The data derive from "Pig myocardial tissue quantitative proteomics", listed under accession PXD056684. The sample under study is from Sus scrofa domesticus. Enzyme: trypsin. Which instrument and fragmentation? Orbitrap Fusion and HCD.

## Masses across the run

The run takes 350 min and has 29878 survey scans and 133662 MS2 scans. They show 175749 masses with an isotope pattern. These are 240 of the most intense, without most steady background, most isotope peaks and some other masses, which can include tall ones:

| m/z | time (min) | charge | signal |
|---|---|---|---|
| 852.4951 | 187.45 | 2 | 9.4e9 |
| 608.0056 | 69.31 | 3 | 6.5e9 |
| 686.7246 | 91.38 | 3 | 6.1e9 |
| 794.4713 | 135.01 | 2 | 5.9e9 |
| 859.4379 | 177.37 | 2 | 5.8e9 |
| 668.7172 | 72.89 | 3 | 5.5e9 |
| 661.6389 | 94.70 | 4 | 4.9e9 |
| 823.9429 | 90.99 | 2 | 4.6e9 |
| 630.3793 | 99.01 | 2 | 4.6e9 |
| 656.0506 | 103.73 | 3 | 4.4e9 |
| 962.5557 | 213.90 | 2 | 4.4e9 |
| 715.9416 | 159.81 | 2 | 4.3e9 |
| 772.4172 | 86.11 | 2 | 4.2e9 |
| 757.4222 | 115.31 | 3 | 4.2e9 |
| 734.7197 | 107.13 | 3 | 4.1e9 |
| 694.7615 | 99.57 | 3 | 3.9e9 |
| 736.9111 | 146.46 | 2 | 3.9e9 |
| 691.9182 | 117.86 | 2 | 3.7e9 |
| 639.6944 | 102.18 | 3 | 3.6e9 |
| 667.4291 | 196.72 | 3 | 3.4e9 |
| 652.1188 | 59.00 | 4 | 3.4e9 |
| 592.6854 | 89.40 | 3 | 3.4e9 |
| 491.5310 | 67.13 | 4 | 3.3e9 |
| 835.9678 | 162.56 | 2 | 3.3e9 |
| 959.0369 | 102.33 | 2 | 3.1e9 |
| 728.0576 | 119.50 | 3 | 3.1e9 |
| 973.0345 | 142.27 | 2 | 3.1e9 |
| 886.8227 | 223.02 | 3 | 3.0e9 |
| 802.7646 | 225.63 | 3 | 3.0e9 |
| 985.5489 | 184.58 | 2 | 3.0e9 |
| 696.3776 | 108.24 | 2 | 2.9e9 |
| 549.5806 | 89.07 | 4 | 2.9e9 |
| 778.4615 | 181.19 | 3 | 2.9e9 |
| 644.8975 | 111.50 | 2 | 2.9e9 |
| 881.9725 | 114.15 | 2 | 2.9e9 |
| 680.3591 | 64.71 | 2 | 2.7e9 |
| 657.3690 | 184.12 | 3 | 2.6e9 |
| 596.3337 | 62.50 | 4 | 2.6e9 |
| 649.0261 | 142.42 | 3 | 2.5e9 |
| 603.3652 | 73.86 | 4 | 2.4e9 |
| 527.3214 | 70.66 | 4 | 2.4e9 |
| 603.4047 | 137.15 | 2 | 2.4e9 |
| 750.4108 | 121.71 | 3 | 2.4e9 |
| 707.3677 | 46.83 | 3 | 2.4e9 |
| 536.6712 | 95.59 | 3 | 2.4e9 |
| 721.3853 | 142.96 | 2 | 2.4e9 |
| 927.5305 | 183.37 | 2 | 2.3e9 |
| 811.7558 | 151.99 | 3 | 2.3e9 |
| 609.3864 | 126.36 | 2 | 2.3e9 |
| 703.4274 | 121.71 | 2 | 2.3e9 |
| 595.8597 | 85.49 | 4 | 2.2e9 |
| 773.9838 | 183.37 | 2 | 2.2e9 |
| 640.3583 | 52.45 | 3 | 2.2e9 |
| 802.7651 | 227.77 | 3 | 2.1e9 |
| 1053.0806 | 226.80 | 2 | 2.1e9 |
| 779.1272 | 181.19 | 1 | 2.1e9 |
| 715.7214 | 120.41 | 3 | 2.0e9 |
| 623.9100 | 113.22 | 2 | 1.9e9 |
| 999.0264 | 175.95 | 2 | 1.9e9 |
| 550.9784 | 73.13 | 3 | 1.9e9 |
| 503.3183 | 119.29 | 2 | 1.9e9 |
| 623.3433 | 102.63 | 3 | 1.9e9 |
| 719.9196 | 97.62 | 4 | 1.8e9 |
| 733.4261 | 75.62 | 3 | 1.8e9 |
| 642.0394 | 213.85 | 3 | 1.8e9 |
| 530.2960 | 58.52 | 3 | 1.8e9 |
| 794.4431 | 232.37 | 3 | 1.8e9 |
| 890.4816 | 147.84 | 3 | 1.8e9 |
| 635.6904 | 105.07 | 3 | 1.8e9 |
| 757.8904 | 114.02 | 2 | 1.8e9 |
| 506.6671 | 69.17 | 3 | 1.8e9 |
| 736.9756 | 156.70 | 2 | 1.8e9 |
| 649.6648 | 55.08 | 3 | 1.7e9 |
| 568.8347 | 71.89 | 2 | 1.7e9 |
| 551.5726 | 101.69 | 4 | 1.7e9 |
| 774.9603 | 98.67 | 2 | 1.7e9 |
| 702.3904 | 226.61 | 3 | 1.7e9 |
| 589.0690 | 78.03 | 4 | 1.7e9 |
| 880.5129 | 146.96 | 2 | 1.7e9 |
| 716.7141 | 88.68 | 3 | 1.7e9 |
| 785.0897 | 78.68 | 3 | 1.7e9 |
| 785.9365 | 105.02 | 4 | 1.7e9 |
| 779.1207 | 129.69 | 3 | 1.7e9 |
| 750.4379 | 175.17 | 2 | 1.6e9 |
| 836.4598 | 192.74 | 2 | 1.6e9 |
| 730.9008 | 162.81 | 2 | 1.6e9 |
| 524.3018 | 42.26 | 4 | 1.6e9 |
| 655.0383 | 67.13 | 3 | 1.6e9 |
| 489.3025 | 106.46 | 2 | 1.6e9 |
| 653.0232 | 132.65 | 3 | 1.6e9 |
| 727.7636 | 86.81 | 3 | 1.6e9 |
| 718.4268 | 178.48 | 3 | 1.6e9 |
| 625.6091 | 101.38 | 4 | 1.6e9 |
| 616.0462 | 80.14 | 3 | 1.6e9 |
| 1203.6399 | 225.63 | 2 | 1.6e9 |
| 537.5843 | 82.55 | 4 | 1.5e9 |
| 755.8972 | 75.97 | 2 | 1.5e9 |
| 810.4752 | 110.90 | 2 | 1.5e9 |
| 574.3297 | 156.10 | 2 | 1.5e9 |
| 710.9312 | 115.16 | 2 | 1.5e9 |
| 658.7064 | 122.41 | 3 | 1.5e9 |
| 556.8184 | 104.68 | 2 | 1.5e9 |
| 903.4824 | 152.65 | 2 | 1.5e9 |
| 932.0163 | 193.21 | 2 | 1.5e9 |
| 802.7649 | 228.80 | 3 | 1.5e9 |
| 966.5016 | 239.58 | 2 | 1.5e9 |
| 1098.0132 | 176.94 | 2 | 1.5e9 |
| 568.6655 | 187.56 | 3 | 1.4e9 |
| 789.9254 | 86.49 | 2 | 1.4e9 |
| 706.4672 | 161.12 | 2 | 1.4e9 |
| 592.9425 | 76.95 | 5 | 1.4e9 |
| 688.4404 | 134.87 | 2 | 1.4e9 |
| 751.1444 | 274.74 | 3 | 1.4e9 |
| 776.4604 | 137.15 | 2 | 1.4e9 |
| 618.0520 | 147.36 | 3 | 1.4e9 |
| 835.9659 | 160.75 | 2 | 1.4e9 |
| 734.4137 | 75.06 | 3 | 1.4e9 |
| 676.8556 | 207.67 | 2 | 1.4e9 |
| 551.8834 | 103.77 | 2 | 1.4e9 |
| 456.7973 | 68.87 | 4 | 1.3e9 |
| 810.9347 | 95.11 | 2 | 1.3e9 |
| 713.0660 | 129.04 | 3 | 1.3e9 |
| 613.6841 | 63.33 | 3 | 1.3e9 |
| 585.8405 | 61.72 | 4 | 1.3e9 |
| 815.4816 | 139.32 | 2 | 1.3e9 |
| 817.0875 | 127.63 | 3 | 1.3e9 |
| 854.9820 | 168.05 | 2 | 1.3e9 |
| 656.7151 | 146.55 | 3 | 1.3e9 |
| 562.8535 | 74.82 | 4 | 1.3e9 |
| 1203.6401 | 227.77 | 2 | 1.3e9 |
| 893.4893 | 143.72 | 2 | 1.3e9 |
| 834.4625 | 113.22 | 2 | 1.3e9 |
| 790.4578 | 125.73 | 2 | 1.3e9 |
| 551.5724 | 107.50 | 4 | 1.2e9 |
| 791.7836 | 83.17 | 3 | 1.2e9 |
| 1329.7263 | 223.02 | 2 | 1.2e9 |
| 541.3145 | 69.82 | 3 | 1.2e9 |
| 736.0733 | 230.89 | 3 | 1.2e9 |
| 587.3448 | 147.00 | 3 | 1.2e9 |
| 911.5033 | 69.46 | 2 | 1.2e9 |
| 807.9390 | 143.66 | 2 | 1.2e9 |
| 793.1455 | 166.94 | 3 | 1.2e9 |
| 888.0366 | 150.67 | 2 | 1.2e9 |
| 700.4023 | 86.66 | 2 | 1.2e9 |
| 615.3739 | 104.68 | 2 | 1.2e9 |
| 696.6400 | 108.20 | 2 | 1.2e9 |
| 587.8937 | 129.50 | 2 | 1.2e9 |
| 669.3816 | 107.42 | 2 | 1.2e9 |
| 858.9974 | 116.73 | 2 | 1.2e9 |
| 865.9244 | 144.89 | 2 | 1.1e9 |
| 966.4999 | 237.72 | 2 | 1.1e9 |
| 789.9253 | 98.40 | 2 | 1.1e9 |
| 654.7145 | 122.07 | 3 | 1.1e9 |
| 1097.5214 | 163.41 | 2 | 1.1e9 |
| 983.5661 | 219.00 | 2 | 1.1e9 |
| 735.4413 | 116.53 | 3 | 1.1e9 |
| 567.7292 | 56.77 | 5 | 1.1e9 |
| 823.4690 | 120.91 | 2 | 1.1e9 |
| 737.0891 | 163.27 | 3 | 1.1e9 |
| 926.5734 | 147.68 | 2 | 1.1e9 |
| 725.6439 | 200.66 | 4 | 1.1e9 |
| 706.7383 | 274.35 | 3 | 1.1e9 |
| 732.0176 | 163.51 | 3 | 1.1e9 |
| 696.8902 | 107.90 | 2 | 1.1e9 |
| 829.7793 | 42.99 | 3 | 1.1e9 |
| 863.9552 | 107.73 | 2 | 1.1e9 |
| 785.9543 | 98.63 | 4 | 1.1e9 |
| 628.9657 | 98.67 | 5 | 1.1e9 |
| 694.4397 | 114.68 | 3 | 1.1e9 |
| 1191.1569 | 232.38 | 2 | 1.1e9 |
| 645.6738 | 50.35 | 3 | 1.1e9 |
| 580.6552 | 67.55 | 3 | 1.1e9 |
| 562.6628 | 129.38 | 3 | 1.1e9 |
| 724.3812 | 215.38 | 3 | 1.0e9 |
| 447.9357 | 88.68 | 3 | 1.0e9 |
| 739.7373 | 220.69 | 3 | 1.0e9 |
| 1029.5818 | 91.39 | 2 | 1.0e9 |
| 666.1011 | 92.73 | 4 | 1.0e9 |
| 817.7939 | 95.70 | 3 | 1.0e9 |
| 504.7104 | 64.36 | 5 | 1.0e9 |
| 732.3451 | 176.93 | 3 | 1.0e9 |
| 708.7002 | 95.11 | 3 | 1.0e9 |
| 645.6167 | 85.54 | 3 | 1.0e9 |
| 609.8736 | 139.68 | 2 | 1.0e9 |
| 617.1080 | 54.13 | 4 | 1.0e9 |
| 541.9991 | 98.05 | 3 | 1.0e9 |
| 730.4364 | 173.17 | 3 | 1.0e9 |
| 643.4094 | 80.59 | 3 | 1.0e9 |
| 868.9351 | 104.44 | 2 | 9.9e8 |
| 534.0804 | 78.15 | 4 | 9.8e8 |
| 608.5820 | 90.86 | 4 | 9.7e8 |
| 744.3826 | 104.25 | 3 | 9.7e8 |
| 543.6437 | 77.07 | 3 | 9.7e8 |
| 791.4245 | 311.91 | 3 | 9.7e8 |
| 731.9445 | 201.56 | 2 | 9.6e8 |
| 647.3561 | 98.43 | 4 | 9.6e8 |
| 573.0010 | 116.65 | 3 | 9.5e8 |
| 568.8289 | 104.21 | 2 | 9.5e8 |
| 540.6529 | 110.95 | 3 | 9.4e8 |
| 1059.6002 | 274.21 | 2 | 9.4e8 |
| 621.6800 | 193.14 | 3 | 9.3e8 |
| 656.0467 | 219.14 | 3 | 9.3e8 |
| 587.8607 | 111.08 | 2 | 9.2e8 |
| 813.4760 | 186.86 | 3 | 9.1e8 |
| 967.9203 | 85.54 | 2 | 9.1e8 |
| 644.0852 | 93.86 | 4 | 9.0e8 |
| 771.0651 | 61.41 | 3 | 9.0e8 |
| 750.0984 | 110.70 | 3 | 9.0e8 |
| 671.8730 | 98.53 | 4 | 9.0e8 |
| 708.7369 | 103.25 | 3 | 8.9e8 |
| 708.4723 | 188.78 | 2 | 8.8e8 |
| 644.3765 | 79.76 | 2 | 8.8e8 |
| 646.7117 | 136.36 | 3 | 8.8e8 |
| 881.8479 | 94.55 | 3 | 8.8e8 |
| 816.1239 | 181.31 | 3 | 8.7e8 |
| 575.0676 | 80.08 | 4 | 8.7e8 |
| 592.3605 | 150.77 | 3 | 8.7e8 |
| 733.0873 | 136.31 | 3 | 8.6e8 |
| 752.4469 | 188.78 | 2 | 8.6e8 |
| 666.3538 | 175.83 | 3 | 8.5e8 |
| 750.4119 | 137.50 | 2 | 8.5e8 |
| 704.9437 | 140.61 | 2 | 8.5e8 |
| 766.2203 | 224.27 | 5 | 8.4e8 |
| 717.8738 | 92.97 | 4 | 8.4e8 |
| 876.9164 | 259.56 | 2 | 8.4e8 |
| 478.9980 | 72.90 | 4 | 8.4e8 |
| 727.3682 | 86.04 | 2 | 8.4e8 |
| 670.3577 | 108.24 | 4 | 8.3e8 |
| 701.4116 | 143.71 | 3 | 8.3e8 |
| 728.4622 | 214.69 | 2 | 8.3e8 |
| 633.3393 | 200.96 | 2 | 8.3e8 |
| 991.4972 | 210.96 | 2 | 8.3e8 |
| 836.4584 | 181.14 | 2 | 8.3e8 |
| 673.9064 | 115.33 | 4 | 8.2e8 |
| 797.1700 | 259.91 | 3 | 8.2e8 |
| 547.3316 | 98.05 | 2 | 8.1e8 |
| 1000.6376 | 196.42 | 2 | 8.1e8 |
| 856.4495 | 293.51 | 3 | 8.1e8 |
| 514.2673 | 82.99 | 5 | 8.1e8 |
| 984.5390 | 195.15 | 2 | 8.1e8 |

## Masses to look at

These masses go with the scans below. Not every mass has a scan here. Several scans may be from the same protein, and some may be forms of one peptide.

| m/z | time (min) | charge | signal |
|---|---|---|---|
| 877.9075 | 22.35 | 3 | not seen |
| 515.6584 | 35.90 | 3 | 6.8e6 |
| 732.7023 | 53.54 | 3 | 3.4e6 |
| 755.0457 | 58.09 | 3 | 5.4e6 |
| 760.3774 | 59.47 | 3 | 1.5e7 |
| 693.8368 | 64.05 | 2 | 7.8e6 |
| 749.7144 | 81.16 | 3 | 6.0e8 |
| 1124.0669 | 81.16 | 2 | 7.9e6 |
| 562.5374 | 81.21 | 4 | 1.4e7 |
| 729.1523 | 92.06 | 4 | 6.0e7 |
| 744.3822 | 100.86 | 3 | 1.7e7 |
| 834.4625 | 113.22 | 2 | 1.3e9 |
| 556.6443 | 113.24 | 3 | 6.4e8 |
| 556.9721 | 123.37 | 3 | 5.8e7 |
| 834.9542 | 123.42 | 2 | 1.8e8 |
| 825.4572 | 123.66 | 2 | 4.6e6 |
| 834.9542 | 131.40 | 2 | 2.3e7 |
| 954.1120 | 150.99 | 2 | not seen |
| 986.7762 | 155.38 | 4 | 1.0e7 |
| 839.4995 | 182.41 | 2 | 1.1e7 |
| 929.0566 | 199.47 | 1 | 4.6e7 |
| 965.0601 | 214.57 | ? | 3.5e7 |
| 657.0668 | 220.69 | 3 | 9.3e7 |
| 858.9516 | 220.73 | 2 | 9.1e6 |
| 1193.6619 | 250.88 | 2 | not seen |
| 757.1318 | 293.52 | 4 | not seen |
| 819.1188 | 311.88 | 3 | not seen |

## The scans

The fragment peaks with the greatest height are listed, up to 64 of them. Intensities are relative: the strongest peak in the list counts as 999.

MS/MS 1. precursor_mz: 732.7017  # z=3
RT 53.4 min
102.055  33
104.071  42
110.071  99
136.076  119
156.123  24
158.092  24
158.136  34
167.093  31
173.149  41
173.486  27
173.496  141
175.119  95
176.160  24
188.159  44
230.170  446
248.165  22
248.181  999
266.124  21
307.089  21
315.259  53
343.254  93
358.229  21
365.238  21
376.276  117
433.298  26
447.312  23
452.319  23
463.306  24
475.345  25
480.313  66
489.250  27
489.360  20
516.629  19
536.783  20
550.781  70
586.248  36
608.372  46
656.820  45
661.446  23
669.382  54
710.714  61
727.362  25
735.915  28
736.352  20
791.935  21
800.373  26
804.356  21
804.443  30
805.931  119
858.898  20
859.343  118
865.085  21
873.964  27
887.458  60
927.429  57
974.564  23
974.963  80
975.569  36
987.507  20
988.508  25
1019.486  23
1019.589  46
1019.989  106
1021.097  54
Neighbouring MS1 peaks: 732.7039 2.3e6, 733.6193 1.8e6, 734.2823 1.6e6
Fragment annotation: none made
Likeliest peptide: none found

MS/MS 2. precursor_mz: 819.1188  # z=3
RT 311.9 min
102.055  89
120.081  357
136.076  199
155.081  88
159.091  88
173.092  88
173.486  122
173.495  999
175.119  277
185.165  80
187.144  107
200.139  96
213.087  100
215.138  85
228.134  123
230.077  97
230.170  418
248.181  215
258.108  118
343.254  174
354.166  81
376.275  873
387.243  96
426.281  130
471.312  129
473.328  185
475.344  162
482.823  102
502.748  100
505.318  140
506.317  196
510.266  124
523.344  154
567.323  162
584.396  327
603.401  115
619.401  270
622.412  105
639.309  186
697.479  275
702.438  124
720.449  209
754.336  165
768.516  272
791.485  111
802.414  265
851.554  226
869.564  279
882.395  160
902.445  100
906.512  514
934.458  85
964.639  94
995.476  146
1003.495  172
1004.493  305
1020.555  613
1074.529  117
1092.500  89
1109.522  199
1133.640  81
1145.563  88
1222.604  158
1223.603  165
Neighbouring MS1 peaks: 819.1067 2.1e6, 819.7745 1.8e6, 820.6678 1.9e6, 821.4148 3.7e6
Fragment annotation:
175.12: y1
902.45: y7
1003.50: y8
1074.53: y9
1145.56: y10
471.31: b2
584.40: b3
697.48: b4
768.52: b5
869.56: b6
851.55: b6-H2O
964.64: b7-H2O
102.06: immonium E
159.09: immonium W
230.17: whole tag
Likeliest peptide: [+229.1629]-QLLLATLQEAAATQENVAWR
Probability correct: 0.90
Other candidates: [+229.1629]-LQLLATLQEAAATQENVAWR [0.05]
The order of two neighbouring residues is in doubt.

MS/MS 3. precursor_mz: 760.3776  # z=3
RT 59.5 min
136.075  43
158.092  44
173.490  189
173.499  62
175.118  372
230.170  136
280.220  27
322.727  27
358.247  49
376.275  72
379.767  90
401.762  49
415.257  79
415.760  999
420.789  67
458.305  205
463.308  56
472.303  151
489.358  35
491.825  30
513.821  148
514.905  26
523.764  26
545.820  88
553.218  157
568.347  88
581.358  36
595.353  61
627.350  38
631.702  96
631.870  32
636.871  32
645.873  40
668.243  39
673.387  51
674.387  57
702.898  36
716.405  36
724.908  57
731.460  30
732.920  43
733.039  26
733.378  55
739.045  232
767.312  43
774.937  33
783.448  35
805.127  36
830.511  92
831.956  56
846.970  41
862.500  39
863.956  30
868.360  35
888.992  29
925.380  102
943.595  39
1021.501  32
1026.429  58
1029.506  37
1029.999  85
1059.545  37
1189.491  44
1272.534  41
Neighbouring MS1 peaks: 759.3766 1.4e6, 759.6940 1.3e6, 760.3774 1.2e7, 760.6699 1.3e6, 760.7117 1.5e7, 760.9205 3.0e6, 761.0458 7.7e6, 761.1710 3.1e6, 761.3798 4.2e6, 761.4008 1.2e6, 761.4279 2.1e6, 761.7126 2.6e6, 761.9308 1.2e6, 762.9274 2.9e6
Fragment annotation:
175.12: y1
553.22: y3
668.24: y4
767.31: y5
868.36: y6
925.38: y7
1026.43: y8
1189.49: y9
322.73: b2^2
358.25: b3^2
830.51: b4
415.76: b4^2
943.60: b5
472.30: b5^2
545.82: b6^2
627.35: b7^2
863.96: b12^2
158.09: y1-NH3
1272.53: y10-CH4SO
739.05: prec-CH4SO^3
136.08: immonium Y
230.17: whole tag
Likeliest peptide: [+229.1629]-K[+229.1629]GADIM[+15.9949]YTGTVDC[+57.0215]W[+31.9898]R
Probability correct: 0.90

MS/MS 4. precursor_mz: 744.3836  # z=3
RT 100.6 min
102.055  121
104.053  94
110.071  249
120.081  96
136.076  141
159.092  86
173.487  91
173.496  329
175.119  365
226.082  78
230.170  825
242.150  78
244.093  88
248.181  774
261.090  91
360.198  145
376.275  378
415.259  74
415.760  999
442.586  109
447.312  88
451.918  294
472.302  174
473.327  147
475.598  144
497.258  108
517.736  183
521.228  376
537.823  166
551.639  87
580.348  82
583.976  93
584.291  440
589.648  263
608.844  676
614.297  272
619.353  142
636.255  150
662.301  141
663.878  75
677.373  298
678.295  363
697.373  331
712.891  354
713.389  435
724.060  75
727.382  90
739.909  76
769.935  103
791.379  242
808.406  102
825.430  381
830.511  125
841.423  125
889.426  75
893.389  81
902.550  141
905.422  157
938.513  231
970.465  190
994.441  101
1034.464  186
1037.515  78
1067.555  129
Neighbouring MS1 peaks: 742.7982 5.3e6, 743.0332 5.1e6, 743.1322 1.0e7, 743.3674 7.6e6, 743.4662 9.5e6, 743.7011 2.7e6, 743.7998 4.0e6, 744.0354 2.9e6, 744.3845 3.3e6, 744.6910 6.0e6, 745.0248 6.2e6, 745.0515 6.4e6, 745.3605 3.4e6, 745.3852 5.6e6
Compared with scan 3, this peptide measures about 47.98 Da lighter. Shared peaks include that scan's b4, b4^2, b5^2 and y1.
Fragment annotation:
175.12: y1
521.23: y3
636.26: y4
893.39: y7
994.44: y8
830.51: b4
415.76: b4^2
472.30: b5^2
537.82: b6^2
619.35: b7^2
739.91: b10-H2O^2
244.09: internal GAD
104.05: immonium M
136.08: immonium Y
159.09: immonium W
230.17: whole tag
Likeliest peptide: [+229.1629]-K[+229.1629]GADIMYTGTVDC[+57.0215]WR
Probability correct: 0.99
Probable co-eluting peptide: [+229.1629]-M[+15.9949]EGDLNEMEIQLSHANR (3+, m/z 744.69): y3 360.20, y4 497.26, y5 584.29, b4 678.30, y6 697.37, b5 791.38, y7 825.43, b6 905.42, y8 938.51, b7 1034.46, y9 1067.56

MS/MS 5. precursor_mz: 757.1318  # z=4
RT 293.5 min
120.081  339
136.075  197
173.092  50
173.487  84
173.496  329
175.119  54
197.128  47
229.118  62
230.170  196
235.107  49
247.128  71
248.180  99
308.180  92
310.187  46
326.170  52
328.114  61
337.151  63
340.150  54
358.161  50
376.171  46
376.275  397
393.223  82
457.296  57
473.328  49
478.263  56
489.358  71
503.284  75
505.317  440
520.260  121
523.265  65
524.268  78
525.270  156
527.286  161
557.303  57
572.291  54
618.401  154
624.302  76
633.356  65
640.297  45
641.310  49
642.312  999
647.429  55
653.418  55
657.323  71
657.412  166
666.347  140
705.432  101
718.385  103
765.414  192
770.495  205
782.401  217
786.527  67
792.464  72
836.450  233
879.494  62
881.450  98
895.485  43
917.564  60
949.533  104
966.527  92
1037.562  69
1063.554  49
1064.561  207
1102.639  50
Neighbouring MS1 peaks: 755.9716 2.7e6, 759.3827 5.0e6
Fragment annotation:
175.12: y1
393.22: y3
718.39: y6
881.45: y7
782.40: b5
895.49: b6
966.53: b7
120.08: immonium F
136.08: immonium Y
230.17: whole tag
Likeliest peptide: [+229.1629]-YFAGNLASGGAAGATSLC[+57.0215]FVYPLDFAR
Probability correct: 0.90
Probable co-eluting peptide: [+229.1629]-LC[+57.0215]YVALDFEQEM[+15.9949]ATAASSSSLEK[+229.1629] (4+, m/z 756.88): y1 376.28, b2 503.28, y2 505.32, y3 618.40, b3 666.35, y4 705.43, b4 765.41, y5 792.46, b5 836.45, y6 879.49, b6 949.53, y8 1037.56, b7 1064.56

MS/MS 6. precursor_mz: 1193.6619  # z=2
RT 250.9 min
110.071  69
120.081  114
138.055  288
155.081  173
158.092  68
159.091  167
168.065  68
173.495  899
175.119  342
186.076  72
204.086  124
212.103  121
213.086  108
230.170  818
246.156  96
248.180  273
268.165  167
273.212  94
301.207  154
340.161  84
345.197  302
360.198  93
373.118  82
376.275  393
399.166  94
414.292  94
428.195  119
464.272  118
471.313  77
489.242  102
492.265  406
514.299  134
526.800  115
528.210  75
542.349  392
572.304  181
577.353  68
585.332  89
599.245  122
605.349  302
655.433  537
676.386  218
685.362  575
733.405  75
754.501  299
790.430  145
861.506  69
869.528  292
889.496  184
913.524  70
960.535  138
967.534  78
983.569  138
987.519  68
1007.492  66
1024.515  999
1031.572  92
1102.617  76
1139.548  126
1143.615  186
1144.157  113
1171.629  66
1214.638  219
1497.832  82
Fragment annotation:
175.12: y1
514.30: y4
585.33: y5
1171.63: y10
1497.83: y14
345.20: b1
492.27: b2
605.35: b3
676.39: b4
733.41: b5
790.43: b6
889.50: b7
960.54: b8
1031.57: b9
1102.62: b10
158.09: y1-NH3
464.27: a2
577.35: a3
861.51: a7
268.17: internal VAP
120.08: immonium F
230.17: whole tag
Likeliest peptide: [+229.1629]-DFLAGGVAAAISK[+100.0160]TAVAPIER
Probability correct: 0.90

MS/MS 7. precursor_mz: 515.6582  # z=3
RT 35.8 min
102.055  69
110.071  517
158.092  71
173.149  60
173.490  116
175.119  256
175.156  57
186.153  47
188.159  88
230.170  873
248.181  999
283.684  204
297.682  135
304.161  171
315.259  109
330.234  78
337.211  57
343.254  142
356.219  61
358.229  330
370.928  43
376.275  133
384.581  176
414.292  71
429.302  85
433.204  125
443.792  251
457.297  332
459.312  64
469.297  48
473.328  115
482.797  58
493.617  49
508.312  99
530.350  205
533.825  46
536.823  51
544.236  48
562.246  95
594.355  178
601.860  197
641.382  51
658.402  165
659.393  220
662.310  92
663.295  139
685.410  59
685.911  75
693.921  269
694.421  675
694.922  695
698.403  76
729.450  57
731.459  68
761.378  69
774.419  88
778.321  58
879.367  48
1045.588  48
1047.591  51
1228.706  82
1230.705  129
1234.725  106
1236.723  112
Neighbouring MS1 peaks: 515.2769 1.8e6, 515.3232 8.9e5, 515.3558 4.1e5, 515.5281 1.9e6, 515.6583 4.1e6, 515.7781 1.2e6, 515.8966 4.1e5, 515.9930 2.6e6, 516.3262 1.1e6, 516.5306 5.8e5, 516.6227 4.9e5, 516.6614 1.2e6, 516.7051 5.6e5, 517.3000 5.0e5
Fragment annotation:
376.28: y1
473.33: y2
530.35: y3
659.39: y4
774.42: y5
601.86: y7^2
343.25: b1
414.29: b2
443.79: b4^2
508.31: b5^2
536.82: b6^2
641.38: y4-H2O
315.26: a1
102.06: immonium E
230.17: whole tag
Likeliest peptide: [+229.1629]-IAK[+229.1629]DEGPK[+229.1629]
Probability correct: 0.99

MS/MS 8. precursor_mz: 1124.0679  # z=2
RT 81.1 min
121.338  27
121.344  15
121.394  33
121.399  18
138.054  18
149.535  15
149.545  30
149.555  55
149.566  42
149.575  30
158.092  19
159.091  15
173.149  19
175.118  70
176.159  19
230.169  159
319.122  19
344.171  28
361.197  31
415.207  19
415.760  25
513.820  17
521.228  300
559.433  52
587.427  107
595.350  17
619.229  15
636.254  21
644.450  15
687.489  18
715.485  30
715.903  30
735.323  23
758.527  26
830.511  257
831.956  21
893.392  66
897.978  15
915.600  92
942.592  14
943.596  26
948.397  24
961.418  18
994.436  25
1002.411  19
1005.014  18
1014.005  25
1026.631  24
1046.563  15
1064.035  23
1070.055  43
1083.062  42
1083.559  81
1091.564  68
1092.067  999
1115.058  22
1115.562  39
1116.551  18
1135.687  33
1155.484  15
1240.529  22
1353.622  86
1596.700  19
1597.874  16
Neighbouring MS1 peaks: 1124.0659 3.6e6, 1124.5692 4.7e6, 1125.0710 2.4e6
Relative to scan 4, this peptide measures about 15.99 Da heavier. Recurring here: that scan's b4, y1, y3, y4, y7 and y8.
Fragment annotation:
175.12: y1
361.20: y2
521.23: y3
636.25: y4
735.32: y5
893.39: y7
994.44: y8
587.43: b1
644.45: b2
715.49: b3
830.51: b4
943.60: b5
158.09: y1-NH3
344.17: y2-NH3
619.23: y4-NH3
1353.62: y11-CH4SO
1596.70: y14-CH4SO
1026.63: b6-CH4SO
559.43: a1
687.49: a3
915.60: a5
1092.07: prec-CH4SO^2
1115.06: prec-H2O^2
1115.56: prec-NH3^2
159.09: immonium W
230.17: whole tag
Likeliest peptide: [+229.1629]-K[+229.1629]GADIM[+15.9949]YTGTVDC[+57.0215]WR
Probability correct: 0.99

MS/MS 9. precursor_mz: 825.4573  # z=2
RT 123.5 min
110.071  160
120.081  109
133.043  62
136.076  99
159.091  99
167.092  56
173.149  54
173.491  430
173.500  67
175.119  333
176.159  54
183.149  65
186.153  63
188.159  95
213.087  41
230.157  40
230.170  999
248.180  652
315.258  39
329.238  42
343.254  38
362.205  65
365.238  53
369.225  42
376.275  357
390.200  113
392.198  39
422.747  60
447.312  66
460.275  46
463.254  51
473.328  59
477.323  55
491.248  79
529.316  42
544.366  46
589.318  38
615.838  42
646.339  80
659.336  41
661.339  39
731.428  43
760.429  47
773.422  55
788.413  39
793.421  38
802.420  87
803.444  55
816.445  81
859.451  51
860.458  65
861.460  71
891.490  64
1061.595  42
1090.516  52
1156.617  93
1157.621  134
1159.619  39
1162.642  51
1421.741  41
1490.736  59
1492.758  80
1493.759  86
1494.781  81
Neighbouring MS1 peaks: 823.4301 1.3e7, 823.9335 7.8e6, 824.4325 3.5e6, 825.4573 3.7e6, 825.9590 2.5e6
Fragment annotation:
376.28: y1
447.31: y2
891.49: y6
1061.60: y8
1162.64: y9
589.32: b3
646.34: b4
816.45: b6
1090.52: b8
460.28: a2
120.08: immonium F
133.04: immonium C(cam)
230.17: whole tag
Likeliest peptide: [+229.1629]-E[-18.0106]FTGLGNC[+57.0215]LAK[+229.1629]
Probability correct: 0.85

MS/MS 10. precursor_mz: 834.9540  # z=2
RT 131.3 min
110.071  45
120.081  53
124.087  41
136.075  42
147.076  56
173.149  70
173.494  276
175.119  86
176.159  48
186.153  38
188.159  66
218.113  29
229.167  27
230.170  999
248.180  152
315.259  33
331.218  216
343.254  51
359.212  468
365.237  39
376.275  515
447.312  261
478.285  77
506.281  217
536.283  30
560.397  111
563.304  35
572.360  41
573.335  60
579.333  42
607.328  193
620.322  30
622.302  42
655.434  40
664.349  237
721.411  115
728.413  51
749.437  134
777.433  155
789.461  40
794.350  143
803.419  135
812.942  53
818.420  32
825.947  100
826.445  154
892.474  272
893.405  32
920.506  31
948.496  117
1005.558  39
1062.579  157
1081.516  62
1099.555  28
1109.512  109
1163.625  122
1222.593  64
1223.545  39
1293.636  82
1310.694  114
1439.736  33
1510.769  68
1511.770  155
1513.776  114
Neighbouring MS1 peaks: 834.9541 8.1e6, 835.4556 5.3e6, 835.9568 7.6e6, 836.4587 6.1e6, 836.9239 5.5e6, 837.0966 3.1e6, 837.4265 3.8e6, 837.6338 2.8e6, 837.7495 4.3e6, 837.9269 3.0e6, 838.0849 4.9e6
Compared with scan 9, the neutral mass is about 18.99 Da heavier. Shared peaks include that scan's y1 and y2. Shifted by that mass: scan 9's b8 to 1109.51.
Fragment annotation:
376.28: y1
447.31: y2
560.40: y3
892.47: y6
1005.56: y7
1062.58: y8
1163.63: y9
1310.69: y10
359.21: b1
506.28: b2
607.33: b3
664.35: b4
777.43: b5
1109.51: b8
1222.59: b9
1293.64: b10
818.42: y5-NH3
331.22: a1
478.29: a2
579.33: a3
749.44: a5
1081.52: a8
825.95: prec-H2O^2
826.45: prec-NH3^2
120.08: immonium F
230.17: whole tag
Likeliest peptide: [+229.1629]-EFTGLGN[+0.9840]C[+57.0215]LAK[+229.1629]
Probability correct: 0.75

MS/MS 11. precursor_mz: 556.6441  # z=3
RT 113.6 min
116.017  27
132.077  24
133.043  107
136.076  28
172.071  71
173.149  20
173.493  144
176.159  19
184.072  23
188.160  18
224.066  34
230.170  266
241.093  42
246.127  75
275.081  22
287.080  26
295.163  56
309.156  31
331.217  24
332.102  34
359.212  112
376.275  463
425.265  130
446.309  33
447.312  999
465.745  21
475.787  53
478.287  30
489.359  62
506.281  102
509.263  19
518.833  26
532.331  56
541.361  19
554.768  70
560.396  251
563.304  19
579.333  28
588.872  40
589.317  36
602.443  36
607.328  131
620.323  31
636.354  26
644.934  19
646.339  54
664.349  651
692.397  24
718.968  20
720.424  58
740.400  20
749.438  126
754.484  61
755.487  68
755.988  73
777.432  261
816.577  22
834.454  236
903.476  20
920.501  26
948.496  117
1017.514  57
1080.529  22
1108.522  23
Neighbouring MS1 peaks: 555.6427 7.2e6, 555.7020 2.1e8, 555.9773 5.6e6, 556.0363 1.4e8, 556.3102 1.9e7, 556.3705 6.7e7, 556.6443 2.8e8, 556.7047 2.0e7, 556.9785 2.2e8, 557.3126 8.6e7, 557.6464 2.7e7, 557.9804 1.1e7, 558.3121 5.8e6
Compared with scan 9, this peptide measures about 18.01 Da heavier. Shared peaks include scan 9's y1 and y2. Moved by the same mass: scan 9's b3 to 607.33, b4 to 664.35, b6 to 834.45, b8 to 1108.52.
Fragment annotation:
376.28: y1
447.31: y2
560.40: y3
720.42: y4
359.21: b1
506.28: b2
607.33: b3
664.35: b4
777.43: b5
834.45: b6
948.50: b7
1108.52: b8
589.32: b3-H2O
646.34: b4-H2O
331.22: a1
478.29: a2
579.33: a3
636.35: a4
749.44: a5
920.50: a7
1080.53: a8
172.07: internal GN
275.08: internal NC[+57.0215]
332.10: internal GNC[+57.0215]
133.04: immonium C(cam)
230.17: whole tag
Likeliest peptide: [+229.1629]-EFTGLGNC[+57.0215]LAK[+229.1629]
Probability correct: 0.99

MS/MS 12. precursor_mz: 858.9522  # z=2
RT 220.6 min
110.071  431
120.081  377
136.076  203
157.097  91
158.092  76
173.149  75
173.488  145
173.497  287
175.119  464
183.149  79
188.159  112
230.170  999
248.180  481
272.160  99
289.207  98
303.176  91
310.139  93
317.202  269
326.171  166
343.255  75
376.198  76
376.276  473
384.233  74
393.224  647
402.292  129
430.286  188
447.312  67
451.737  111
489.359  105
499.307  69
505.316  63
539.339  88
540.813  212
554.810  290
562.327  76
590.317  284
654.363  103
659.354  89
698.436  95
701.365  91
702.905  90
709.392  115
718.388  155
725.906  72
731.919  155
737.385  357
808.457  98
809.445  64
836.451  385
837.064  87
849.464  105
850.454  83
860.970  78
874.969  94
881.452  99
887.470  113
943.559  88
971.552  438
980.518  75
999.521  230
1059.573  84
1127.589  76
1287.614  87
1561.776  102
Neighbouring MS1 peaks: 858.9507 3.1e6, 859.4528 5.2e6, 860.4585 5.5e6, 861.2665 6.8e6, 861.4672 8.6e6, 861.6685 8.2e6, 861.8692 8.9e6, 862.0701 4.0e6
Compared with scan 5, the neutral mass is about 1308.61 Da lighter. The peaks in common include that scan's y1, y3, y6 and y7.
Fragment annotation:
175.12: y1
393.22: y3
718.39: y6
881.45: y7
980.52: y8
1127.59: y9
1287.61: y10
317.20: b1
430.29: b2
590.32: b3
737.39: b4
836.45: b5
999.52: b6
158.09: y1-NH3
376.20: y3-NH3
701.37: y6-NH3
289.21: a1
402.29: a2
562.33: a3
709.39: a4
808.46: a5
326.17: internal PLD
120.08: immonium F
136.08: immonium Y
230.17: whole tag
Likeliest peptide: [+229.1629]-SLC[+57.0215]FVYPLDFAR
Probability correct: 0.99

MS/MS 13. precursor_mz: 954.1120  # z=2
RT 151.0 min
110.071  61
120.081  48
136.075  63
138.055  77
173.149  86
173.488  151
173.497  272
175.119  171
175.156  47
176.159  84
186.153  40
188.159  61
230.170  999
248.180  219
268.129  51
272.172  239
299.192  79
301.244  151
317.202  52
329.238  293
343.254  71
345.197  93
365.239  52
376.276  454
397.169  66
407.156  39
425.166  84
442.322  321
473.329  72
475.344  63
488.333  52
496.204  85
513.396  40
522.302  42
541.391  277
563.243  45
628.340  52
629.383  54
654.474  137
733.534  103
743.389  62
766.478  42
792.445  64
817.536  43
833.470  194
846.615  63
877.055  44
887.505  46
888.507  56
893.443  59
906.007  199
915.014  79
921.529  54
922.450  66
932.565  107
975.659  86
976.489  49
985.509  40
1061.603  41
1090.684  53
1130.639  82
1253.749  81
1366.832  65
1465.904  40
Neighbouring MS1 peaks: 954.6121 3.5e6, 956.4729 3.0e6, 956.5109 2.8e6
Fragment annotation:
376.28: y1
733.53: y2
846.62: y3
975.66: y4
1090.68: y5
1253.75: y6
1366.83: y7
1465.90: y8
329.24: b1
442.32: b2
541.39: b3
654.47: b4
817.54: b5
932.57: b6
1061.60: b7
766.48: b9^2
301.24: a1
513.40: a3
136.08: immonium Y
230.17: whole tag
Likeliest peptide: [+229.1629]-VLVLYDEIK[+229.1629]K[+229.1629]
Probability correct: 0.70
Other candidates: [+229.1629]-VLVLYDELK[+229.1629]K[+229.1629] [0.30]
These differ only by I and L, which have the same mass.

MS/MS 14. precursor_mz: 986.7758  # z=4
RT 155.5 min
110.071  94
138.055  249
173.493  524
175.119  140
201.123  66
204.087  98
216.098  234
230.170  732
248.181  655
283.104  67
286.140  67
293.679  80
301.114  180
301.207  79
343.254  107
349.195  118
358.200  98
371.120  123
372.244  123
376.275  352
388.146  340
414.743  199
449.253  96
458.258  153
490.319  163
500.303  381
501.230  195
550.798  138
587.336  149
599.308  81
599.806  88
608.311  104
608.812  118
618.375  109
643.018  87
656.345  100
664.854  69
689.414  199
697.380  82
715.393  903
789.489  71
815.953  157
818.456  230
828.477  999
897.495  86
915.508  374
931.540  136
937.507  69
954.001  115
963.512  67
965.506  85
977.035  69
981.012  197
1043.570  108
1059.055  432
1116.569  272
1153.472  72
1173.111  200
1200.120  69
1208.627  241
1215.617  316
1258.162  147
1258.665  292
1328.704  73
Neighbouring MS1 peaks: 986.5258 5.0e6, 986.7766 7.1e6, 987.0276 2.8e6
Fragment annotation:
376.28: y1
715.39: b5
915.51: b7
1043.57: b8
1328.70: b11
697.38: b5-H2O
897.50: b7-H2O
110.07: immonium H
Likeliest peptide: [+229.1629]-GADELSLQIGDTVHILETYEGWYRGYTLRK[+229.1629] via the M+2 peak
Probability correct: 0.55

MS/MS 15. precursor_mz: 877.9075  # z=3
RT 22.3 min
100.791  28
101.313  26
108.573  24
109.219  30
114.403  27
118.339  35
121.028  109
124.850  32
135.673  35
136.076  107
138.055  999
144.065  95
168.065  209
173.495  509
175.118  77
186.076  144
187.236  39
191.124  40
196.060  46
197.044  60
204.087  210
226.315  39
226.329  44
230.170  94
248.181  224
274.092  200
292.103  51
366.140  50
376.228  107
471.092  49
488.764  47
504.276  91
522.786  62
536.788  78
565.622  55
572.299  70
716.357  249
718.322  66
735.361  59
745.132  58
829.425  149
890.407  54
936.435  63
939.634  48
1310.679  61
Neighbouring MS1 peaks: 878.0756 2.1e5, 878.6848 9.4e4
Fragment annotation: none made
Likeliest peptide: no reliable match

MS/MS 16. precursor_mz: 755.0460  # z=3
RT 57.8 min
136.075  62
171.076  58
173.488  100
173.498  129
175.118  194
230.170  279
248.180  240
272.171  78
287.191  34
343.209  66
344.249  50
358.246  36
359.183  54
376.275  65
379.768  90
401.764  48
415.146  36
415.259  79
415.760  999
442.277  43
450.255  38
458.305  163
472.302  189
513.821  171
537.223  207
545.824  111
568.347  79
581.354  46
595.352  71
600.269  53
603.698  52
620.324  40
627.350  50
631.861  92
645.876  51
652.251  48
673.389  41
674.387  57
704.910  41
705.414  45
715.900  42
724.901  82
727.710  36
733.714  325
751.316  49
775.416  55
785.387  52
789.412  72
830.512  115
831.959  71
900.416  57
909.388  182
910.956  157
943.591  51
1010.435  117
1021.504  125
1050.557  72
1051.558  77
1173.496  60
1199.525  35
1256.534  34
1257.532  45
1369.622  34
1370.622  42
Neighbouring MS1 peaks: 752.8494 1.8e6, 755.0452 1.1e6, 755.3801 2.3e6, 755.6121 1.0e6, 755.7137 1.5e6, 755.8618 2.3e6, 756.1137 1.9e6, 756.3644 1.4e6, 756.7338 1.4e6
Relative to scan 8, this peptide measures about 15.99 Da heavier. The peaks in common include that scan's b4, b5 and y1. Shifted by that mass: that scan's y3 to 537.22, y4 to 652.25, y5 to 751.32, y7 to 909.39, y8 to 1010.44.
Fragment annotation:
175.12: y1
537.22: y3
652.25: y4
751.32: y5
909.39: y7
1010.44: y8
1173.50: y9
358.25: b3^2
830.51: b4
415.76: b4^2
943.59: b5
472.30: b5^2
545.82: b6^2
627.35: b7^2
359.18: y2-H2O
1256.53: y10-CH4SO
1369.62: y11-CH4SO
733.71: prec-CH4SO^3
136.08: immonium Y
230.17: whole tag
1257.53: y10-CH4SO isotope
1370.62: y11-CH4SO isotope
Likeliest peptide: [+229.1629]-K[+229.1629]GADIM[+15.9949]YTGTVDC[+57.0215]W[+15.9949]R
Probability correct: 0.90

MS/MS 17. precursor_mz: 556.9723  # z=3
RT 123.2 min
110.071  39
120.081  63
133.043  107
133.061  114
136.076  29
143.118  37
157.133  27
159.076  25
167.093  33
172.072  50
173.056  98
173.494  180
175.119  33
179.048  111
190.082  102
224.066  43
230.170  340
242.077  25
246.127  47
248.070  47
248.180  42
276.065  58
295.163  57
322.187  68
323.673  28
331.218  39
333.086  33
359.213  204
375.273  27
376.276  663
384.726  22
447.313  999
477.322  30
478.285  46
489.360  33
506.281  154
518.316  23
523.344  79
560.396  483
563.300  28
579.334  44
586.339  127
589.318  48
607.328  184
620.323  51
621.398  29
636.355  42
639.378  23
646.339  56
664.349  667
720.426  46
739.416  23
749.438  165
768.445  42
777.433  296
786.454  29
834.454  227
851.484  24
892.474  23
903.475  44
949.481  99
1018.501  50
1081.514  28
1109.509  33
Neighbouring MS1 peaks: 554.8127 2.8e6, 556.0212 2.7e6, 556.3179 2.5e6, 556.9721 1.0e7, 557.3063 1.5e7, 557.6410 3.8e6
Relative to scan 11, the neutral mass is about 0.98 Da heavier. The peaks in common include that scan's b3, b4, b5, b6, y1, y2, y3 and y4. Shifted by that mass: scan 11's b7 to 949.48, b8 to 1109.51.
Fragment annotation:
376.28: y1
447.31: y2
560.40: y3
720.43: y4
892.47: y6
359.21: b1
506.28: b2
607.33: b3
664.35: b4
777.43: b5
834.45: b6
949.48: b7
1109.51: b8
589.32: b3-H2O
646.34: b4-H2O
331.22: a1
478.29: a2
579.33: a3
636.36: a4
749.44: a5
1081.51: a8
159.08: internal TG
173.06: internal GN[+0.9840]
248.07: internal N[+0.9840]C[+57.0215]-CO
276.07: internal N[+0.9840]C[+57.0215]
333.09: internal GN[+0.9840]C[+57.0215]
120.08: immonium F
133.04: immonium C(cam)
230.17: whole tag
Likeliest peptide: [+229.1629]-EFTGLGN[+0.9840]C[+57.0215]LAK[+229.1629]
Probability correct: 0.99

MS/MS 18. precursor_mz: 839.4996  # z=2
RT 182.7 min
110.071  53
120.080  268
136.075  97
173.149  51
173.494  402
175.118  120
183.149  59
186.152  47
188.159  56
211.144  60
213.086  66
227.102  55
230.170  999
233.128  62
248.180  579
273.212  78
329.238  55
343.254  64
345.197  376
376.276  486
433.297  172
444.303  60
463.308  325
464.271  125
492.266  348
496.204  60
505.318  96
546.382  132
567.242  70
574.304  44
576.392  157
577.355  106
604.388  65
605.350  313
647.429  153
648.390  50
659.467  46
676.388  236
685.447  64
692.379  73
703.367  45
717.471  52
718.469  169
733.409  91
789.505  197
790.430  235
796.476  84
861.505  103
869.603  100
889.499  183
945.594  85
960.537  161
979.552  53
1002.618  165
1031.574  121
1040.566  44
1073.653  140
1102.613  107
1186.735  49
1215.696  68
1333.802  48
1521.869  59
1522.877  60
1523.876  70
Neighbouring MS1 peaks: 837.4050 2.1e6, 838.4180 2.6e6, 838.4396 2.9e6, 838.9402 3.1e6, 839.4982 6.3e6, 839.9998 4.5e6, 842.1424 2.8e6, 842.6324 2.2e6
Relative to scan 6, this peptide measures about 708.32 Da lighter. Recurring here: that scan's b3, b4, b5, b6, b7, b8, b9 and b10. Shifted by that mass: that scan's y10 to 463.31 (y2 here), y14 to 789.51 (y6 here).
Fragment annotation:
376.28: y1
463.31: y2
576.39: y3
647.43: y4
718.47: y5
789.51: y6
945.59: y8
1002.62: y9
1073.65: y10
1186.74: y11
1333.80: y12
345.20: b1
492.27: b2
605.35: b3
676.39: b4
733.41: b5
790.43: b6
889.50: b7
960.54: b8
1031.57: b9
1102.61: b10
1215.70: b11
464.27: a2
577.36: a3
648.39: a4
861.51: a7
120.08: immonium F
230.17: whole tag
Likeliest peptide: [+229.1629]-DFLAGGVAAAISK[+229.1629]
Probability correct: 0.99

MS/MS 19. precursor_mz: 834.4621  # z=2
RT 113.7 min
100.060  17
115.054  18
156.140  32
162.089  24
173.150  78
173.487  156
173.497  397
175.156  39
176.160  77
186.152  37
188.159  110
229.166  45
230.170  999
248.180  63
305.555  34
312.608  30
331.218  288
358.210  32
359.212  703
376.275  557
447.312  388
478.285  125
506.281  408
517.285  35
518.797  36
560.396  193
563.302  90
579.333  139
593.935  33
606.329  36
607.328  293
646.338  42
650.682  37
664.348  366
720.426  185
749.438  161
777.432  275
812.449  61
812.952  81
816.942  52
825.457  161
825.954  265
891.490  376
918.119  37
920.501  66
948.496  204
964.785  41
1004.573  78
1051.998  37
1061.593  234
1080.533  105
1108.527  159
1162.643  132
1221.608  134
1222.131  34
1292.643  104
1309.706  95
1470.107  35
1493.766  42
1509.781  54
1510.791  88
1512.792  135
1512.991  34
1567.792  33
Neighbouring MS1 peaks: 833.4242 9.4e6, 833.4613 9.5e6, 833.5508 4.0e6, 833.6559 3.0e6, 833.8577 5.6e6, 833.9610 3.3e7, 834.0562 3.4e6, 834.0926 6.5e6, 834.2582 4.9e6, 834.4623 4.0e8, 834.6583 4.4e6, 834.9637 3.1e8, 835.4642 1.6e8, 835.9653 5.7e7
The same neutral mass as scan 11, at another charge and at about the same time. Shared peaks include that scan's b4, b5, b7, b8, y1, y2, y3 and y4.
Fragment annotation:
376.28: y1
447.31: y2
560.40: y3
720.43: y4
891.49: y6
1004.57: y7
1061.59: y8
1162.64: y9
1309.71: y10
359.21: b1
506.28: b2
607.33: b3
664.35: b4
777.43: b5
948.50: b7
1108.53: b8
1221.61: b9
1292.64: b10
646.34: b4-H2O
331.22: a1
478.29: a2
579.33: a3
749.44: a5
920.50: a7
1080.53: a8
825.46: prec-H2O^2
825.95: prec-NH3^2
230.17: whole tag
Likeliest peptide: [+229.1629]-EFTGLGNC[+57.0215]LAK[+229.1629]
Probability correct: 0.99

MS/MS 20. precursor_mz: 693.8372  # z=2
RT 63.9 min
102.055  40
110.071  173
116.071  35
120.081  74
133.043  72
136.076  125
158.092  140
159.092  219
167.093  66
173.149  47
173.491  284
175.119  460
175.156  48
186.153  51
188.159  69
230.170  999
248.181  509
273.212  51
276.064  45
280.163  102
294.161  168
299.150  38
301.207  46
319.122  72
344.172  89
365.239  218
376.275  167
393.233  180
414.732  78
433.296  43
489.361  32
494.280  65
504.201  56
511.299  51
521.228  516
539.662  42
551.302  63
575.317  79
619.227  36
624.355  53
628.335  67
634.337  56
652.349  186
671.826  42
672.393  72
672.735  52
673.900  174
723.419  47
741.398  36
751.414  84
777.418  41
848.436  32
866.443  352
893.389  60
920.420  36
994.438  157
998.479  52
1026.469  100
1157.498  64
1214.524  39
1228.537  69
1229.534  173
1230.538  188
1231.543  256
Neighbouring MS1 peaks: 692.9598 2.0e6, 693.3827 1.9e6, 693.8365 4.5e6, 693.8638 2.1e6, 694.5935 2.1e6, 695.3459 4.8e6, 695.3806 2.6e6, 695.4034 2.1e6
Compared with scan 4, the neutral mass is about 844.47 Da lighter. The peaks in common include scan 4's y1, y3, y7 and y8.
Fragment annotation:
175.12: y1
521.23: y3
893.39: y7
994.44: y8
393.23: b1
494.28: b2
551.30: b3
652.35: b4
751.41: b5
866.44: b6
1026.47: b7
158.09: y1-NH3
344.17: y2-NH3
504.20: y3-NH3
619.23: y4-NH3
634.34: b4-H2O
848.44: b6-H2O
365.24: a1
624.36: a4
723.42: a5
998.48: a7
133.04: immonium C(cam)
136.08: immonium Y
159.09: immonium W
230.17: whole tag
Likeliest peptide: [+229.1629]-YTGTVDC[+57.0215]WR
Probability correct: 0.99

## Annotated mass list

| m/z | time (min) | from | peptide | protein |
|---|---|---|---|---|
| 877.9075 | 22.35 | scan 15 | no label | - |
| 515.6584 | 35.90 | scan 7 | [+229.1629]-IAK[+229.1629]DEGPK[+229.1629] | SLC25A4 |
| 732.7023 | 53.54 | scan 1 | no label | - |
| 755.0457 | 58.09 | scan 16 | [+229.1629]-K[+229.1629]GADIM[+15.9949]YTGTVDC[+57.0215]W[+15.9949]R | SLC25A4 |
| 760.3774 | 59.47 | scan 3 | [+229.1629]-K[+229.1629]GADIM[+15.9949]YTGTVDC[+57.0215]W[+31.9898]R | SLC25A4 |
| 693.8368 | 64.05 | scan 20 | [+229.1629]-YTGTVDC[+57.0215]WR | SLC25A4 |
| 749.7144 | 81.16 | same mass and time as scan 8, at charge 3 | [+229.1629]-K[+229.1629]GADIM[+15.9949]YTGTVDC[+57.0215]WR | SLC25A4 |
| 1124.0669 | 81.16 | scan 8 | [+229.1629]-K[+229.1629]GADIM[+15.9949]YTGTVDC[+57.0215]WR | SLC25A4 |
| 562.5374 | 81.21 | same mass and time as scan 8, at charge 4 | [+229.1629]-K[+229.1629]GADIM[+15.9949]YTGTVDC[+57.0215]WR | SLC25A4 |
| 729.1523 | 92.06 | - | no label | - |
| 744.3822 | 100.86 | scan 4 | [+229.1629]-K[+229.1629]GADIMYTGTVDC[+57.0215]WR | SLC25A4 |
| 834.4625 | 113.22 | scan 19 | [+229.1629]-EFTGLGNC[+57.0215]LAK[+229.1629] | SLC25A4 |
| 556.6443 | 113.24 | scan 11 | [+229.1629]-EFTGLGNC[+57.0215]LAK[+229.1629] | SLC25A4 |
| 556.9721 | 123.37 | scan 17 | [+229.1629]-EFTGLGN[+0.9840]C[+57.0215]LAK[+229.1629] | SLC25A4 |
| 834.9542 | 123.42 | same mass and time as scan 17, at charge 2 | [+229.1629]-EFTGLGN[+0.9840]C[+57.0215]LAK[+229.1629] | SLC25A4 |
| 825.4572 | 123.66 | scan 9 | [+229.1629]-E[-18.0106]FTGLGNC[+57.0215]LAK[+229.1629] | SLC25A4 |
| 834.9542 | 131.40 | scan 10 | [+229.1629]-EFTGLGN[+0.9840]C[+57.0215]LAK[+229.1629] (uncertain) | SLC25A4, if the peptide is right |
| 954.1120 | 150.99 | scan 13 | [+229.1629]-VLVLYDEIK[+229.1629]K[+229.1629] (I or L uncertain) | SLC25A4 |
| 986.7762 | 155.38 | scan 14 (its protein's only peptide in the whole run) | [+229.1629]-GADELSLQIGDTVHILETYEGWYRGYTLRK[+229.1629] via the M+2 peak (uncertain) | Dedicator of cytokinesis protein 1 (A0A8D1C3M9), if the peptide is right (rests on one peptide) |
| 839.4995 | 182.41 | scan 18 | [+229.1629]-DFLAGGVAAAISK[+229.1629] | SLC25A4 |
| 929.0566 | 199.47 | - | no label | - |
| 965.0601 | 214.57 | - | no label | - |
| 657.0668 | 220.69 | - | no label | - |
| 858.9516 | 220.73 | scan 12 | [+229.1629]-SLC[+57.0215]FVYPLDFAR | SLC25A4 |
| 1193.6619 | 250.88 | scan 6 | [+229.1629]-DFLAGGVAAAISK[+100.0160]TAVAPIER | SLC25A4 |
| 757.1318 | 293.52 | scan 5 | [+229.1629]-YFAGNLASGGAAGATSLC[+57.0215]FVYPLDFAR | SLC25A4 |
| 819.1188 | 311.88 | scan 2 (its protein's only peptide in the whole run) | [+229.1629]-QLLLATLQEAAATQENVAWR | Ubiquinol-cytochrome-c reductase complex assembly factor 3 (A0A4X1VG96) (rests on one peptide) |

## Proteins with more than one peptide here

- Scans 3, 4, 5, 6, 7, 8, 9, 11, 12, 13, 16, 17, 18, 19 and 20: 9 peptides of ADP/ATP translocase (SLC25A4, A0A4X1VRN7). These scans cover residues 11-31, 112-138, 153-163, 245-259, 261-268 and 287-296 of its 298 residues. Scan 10 may belong here too.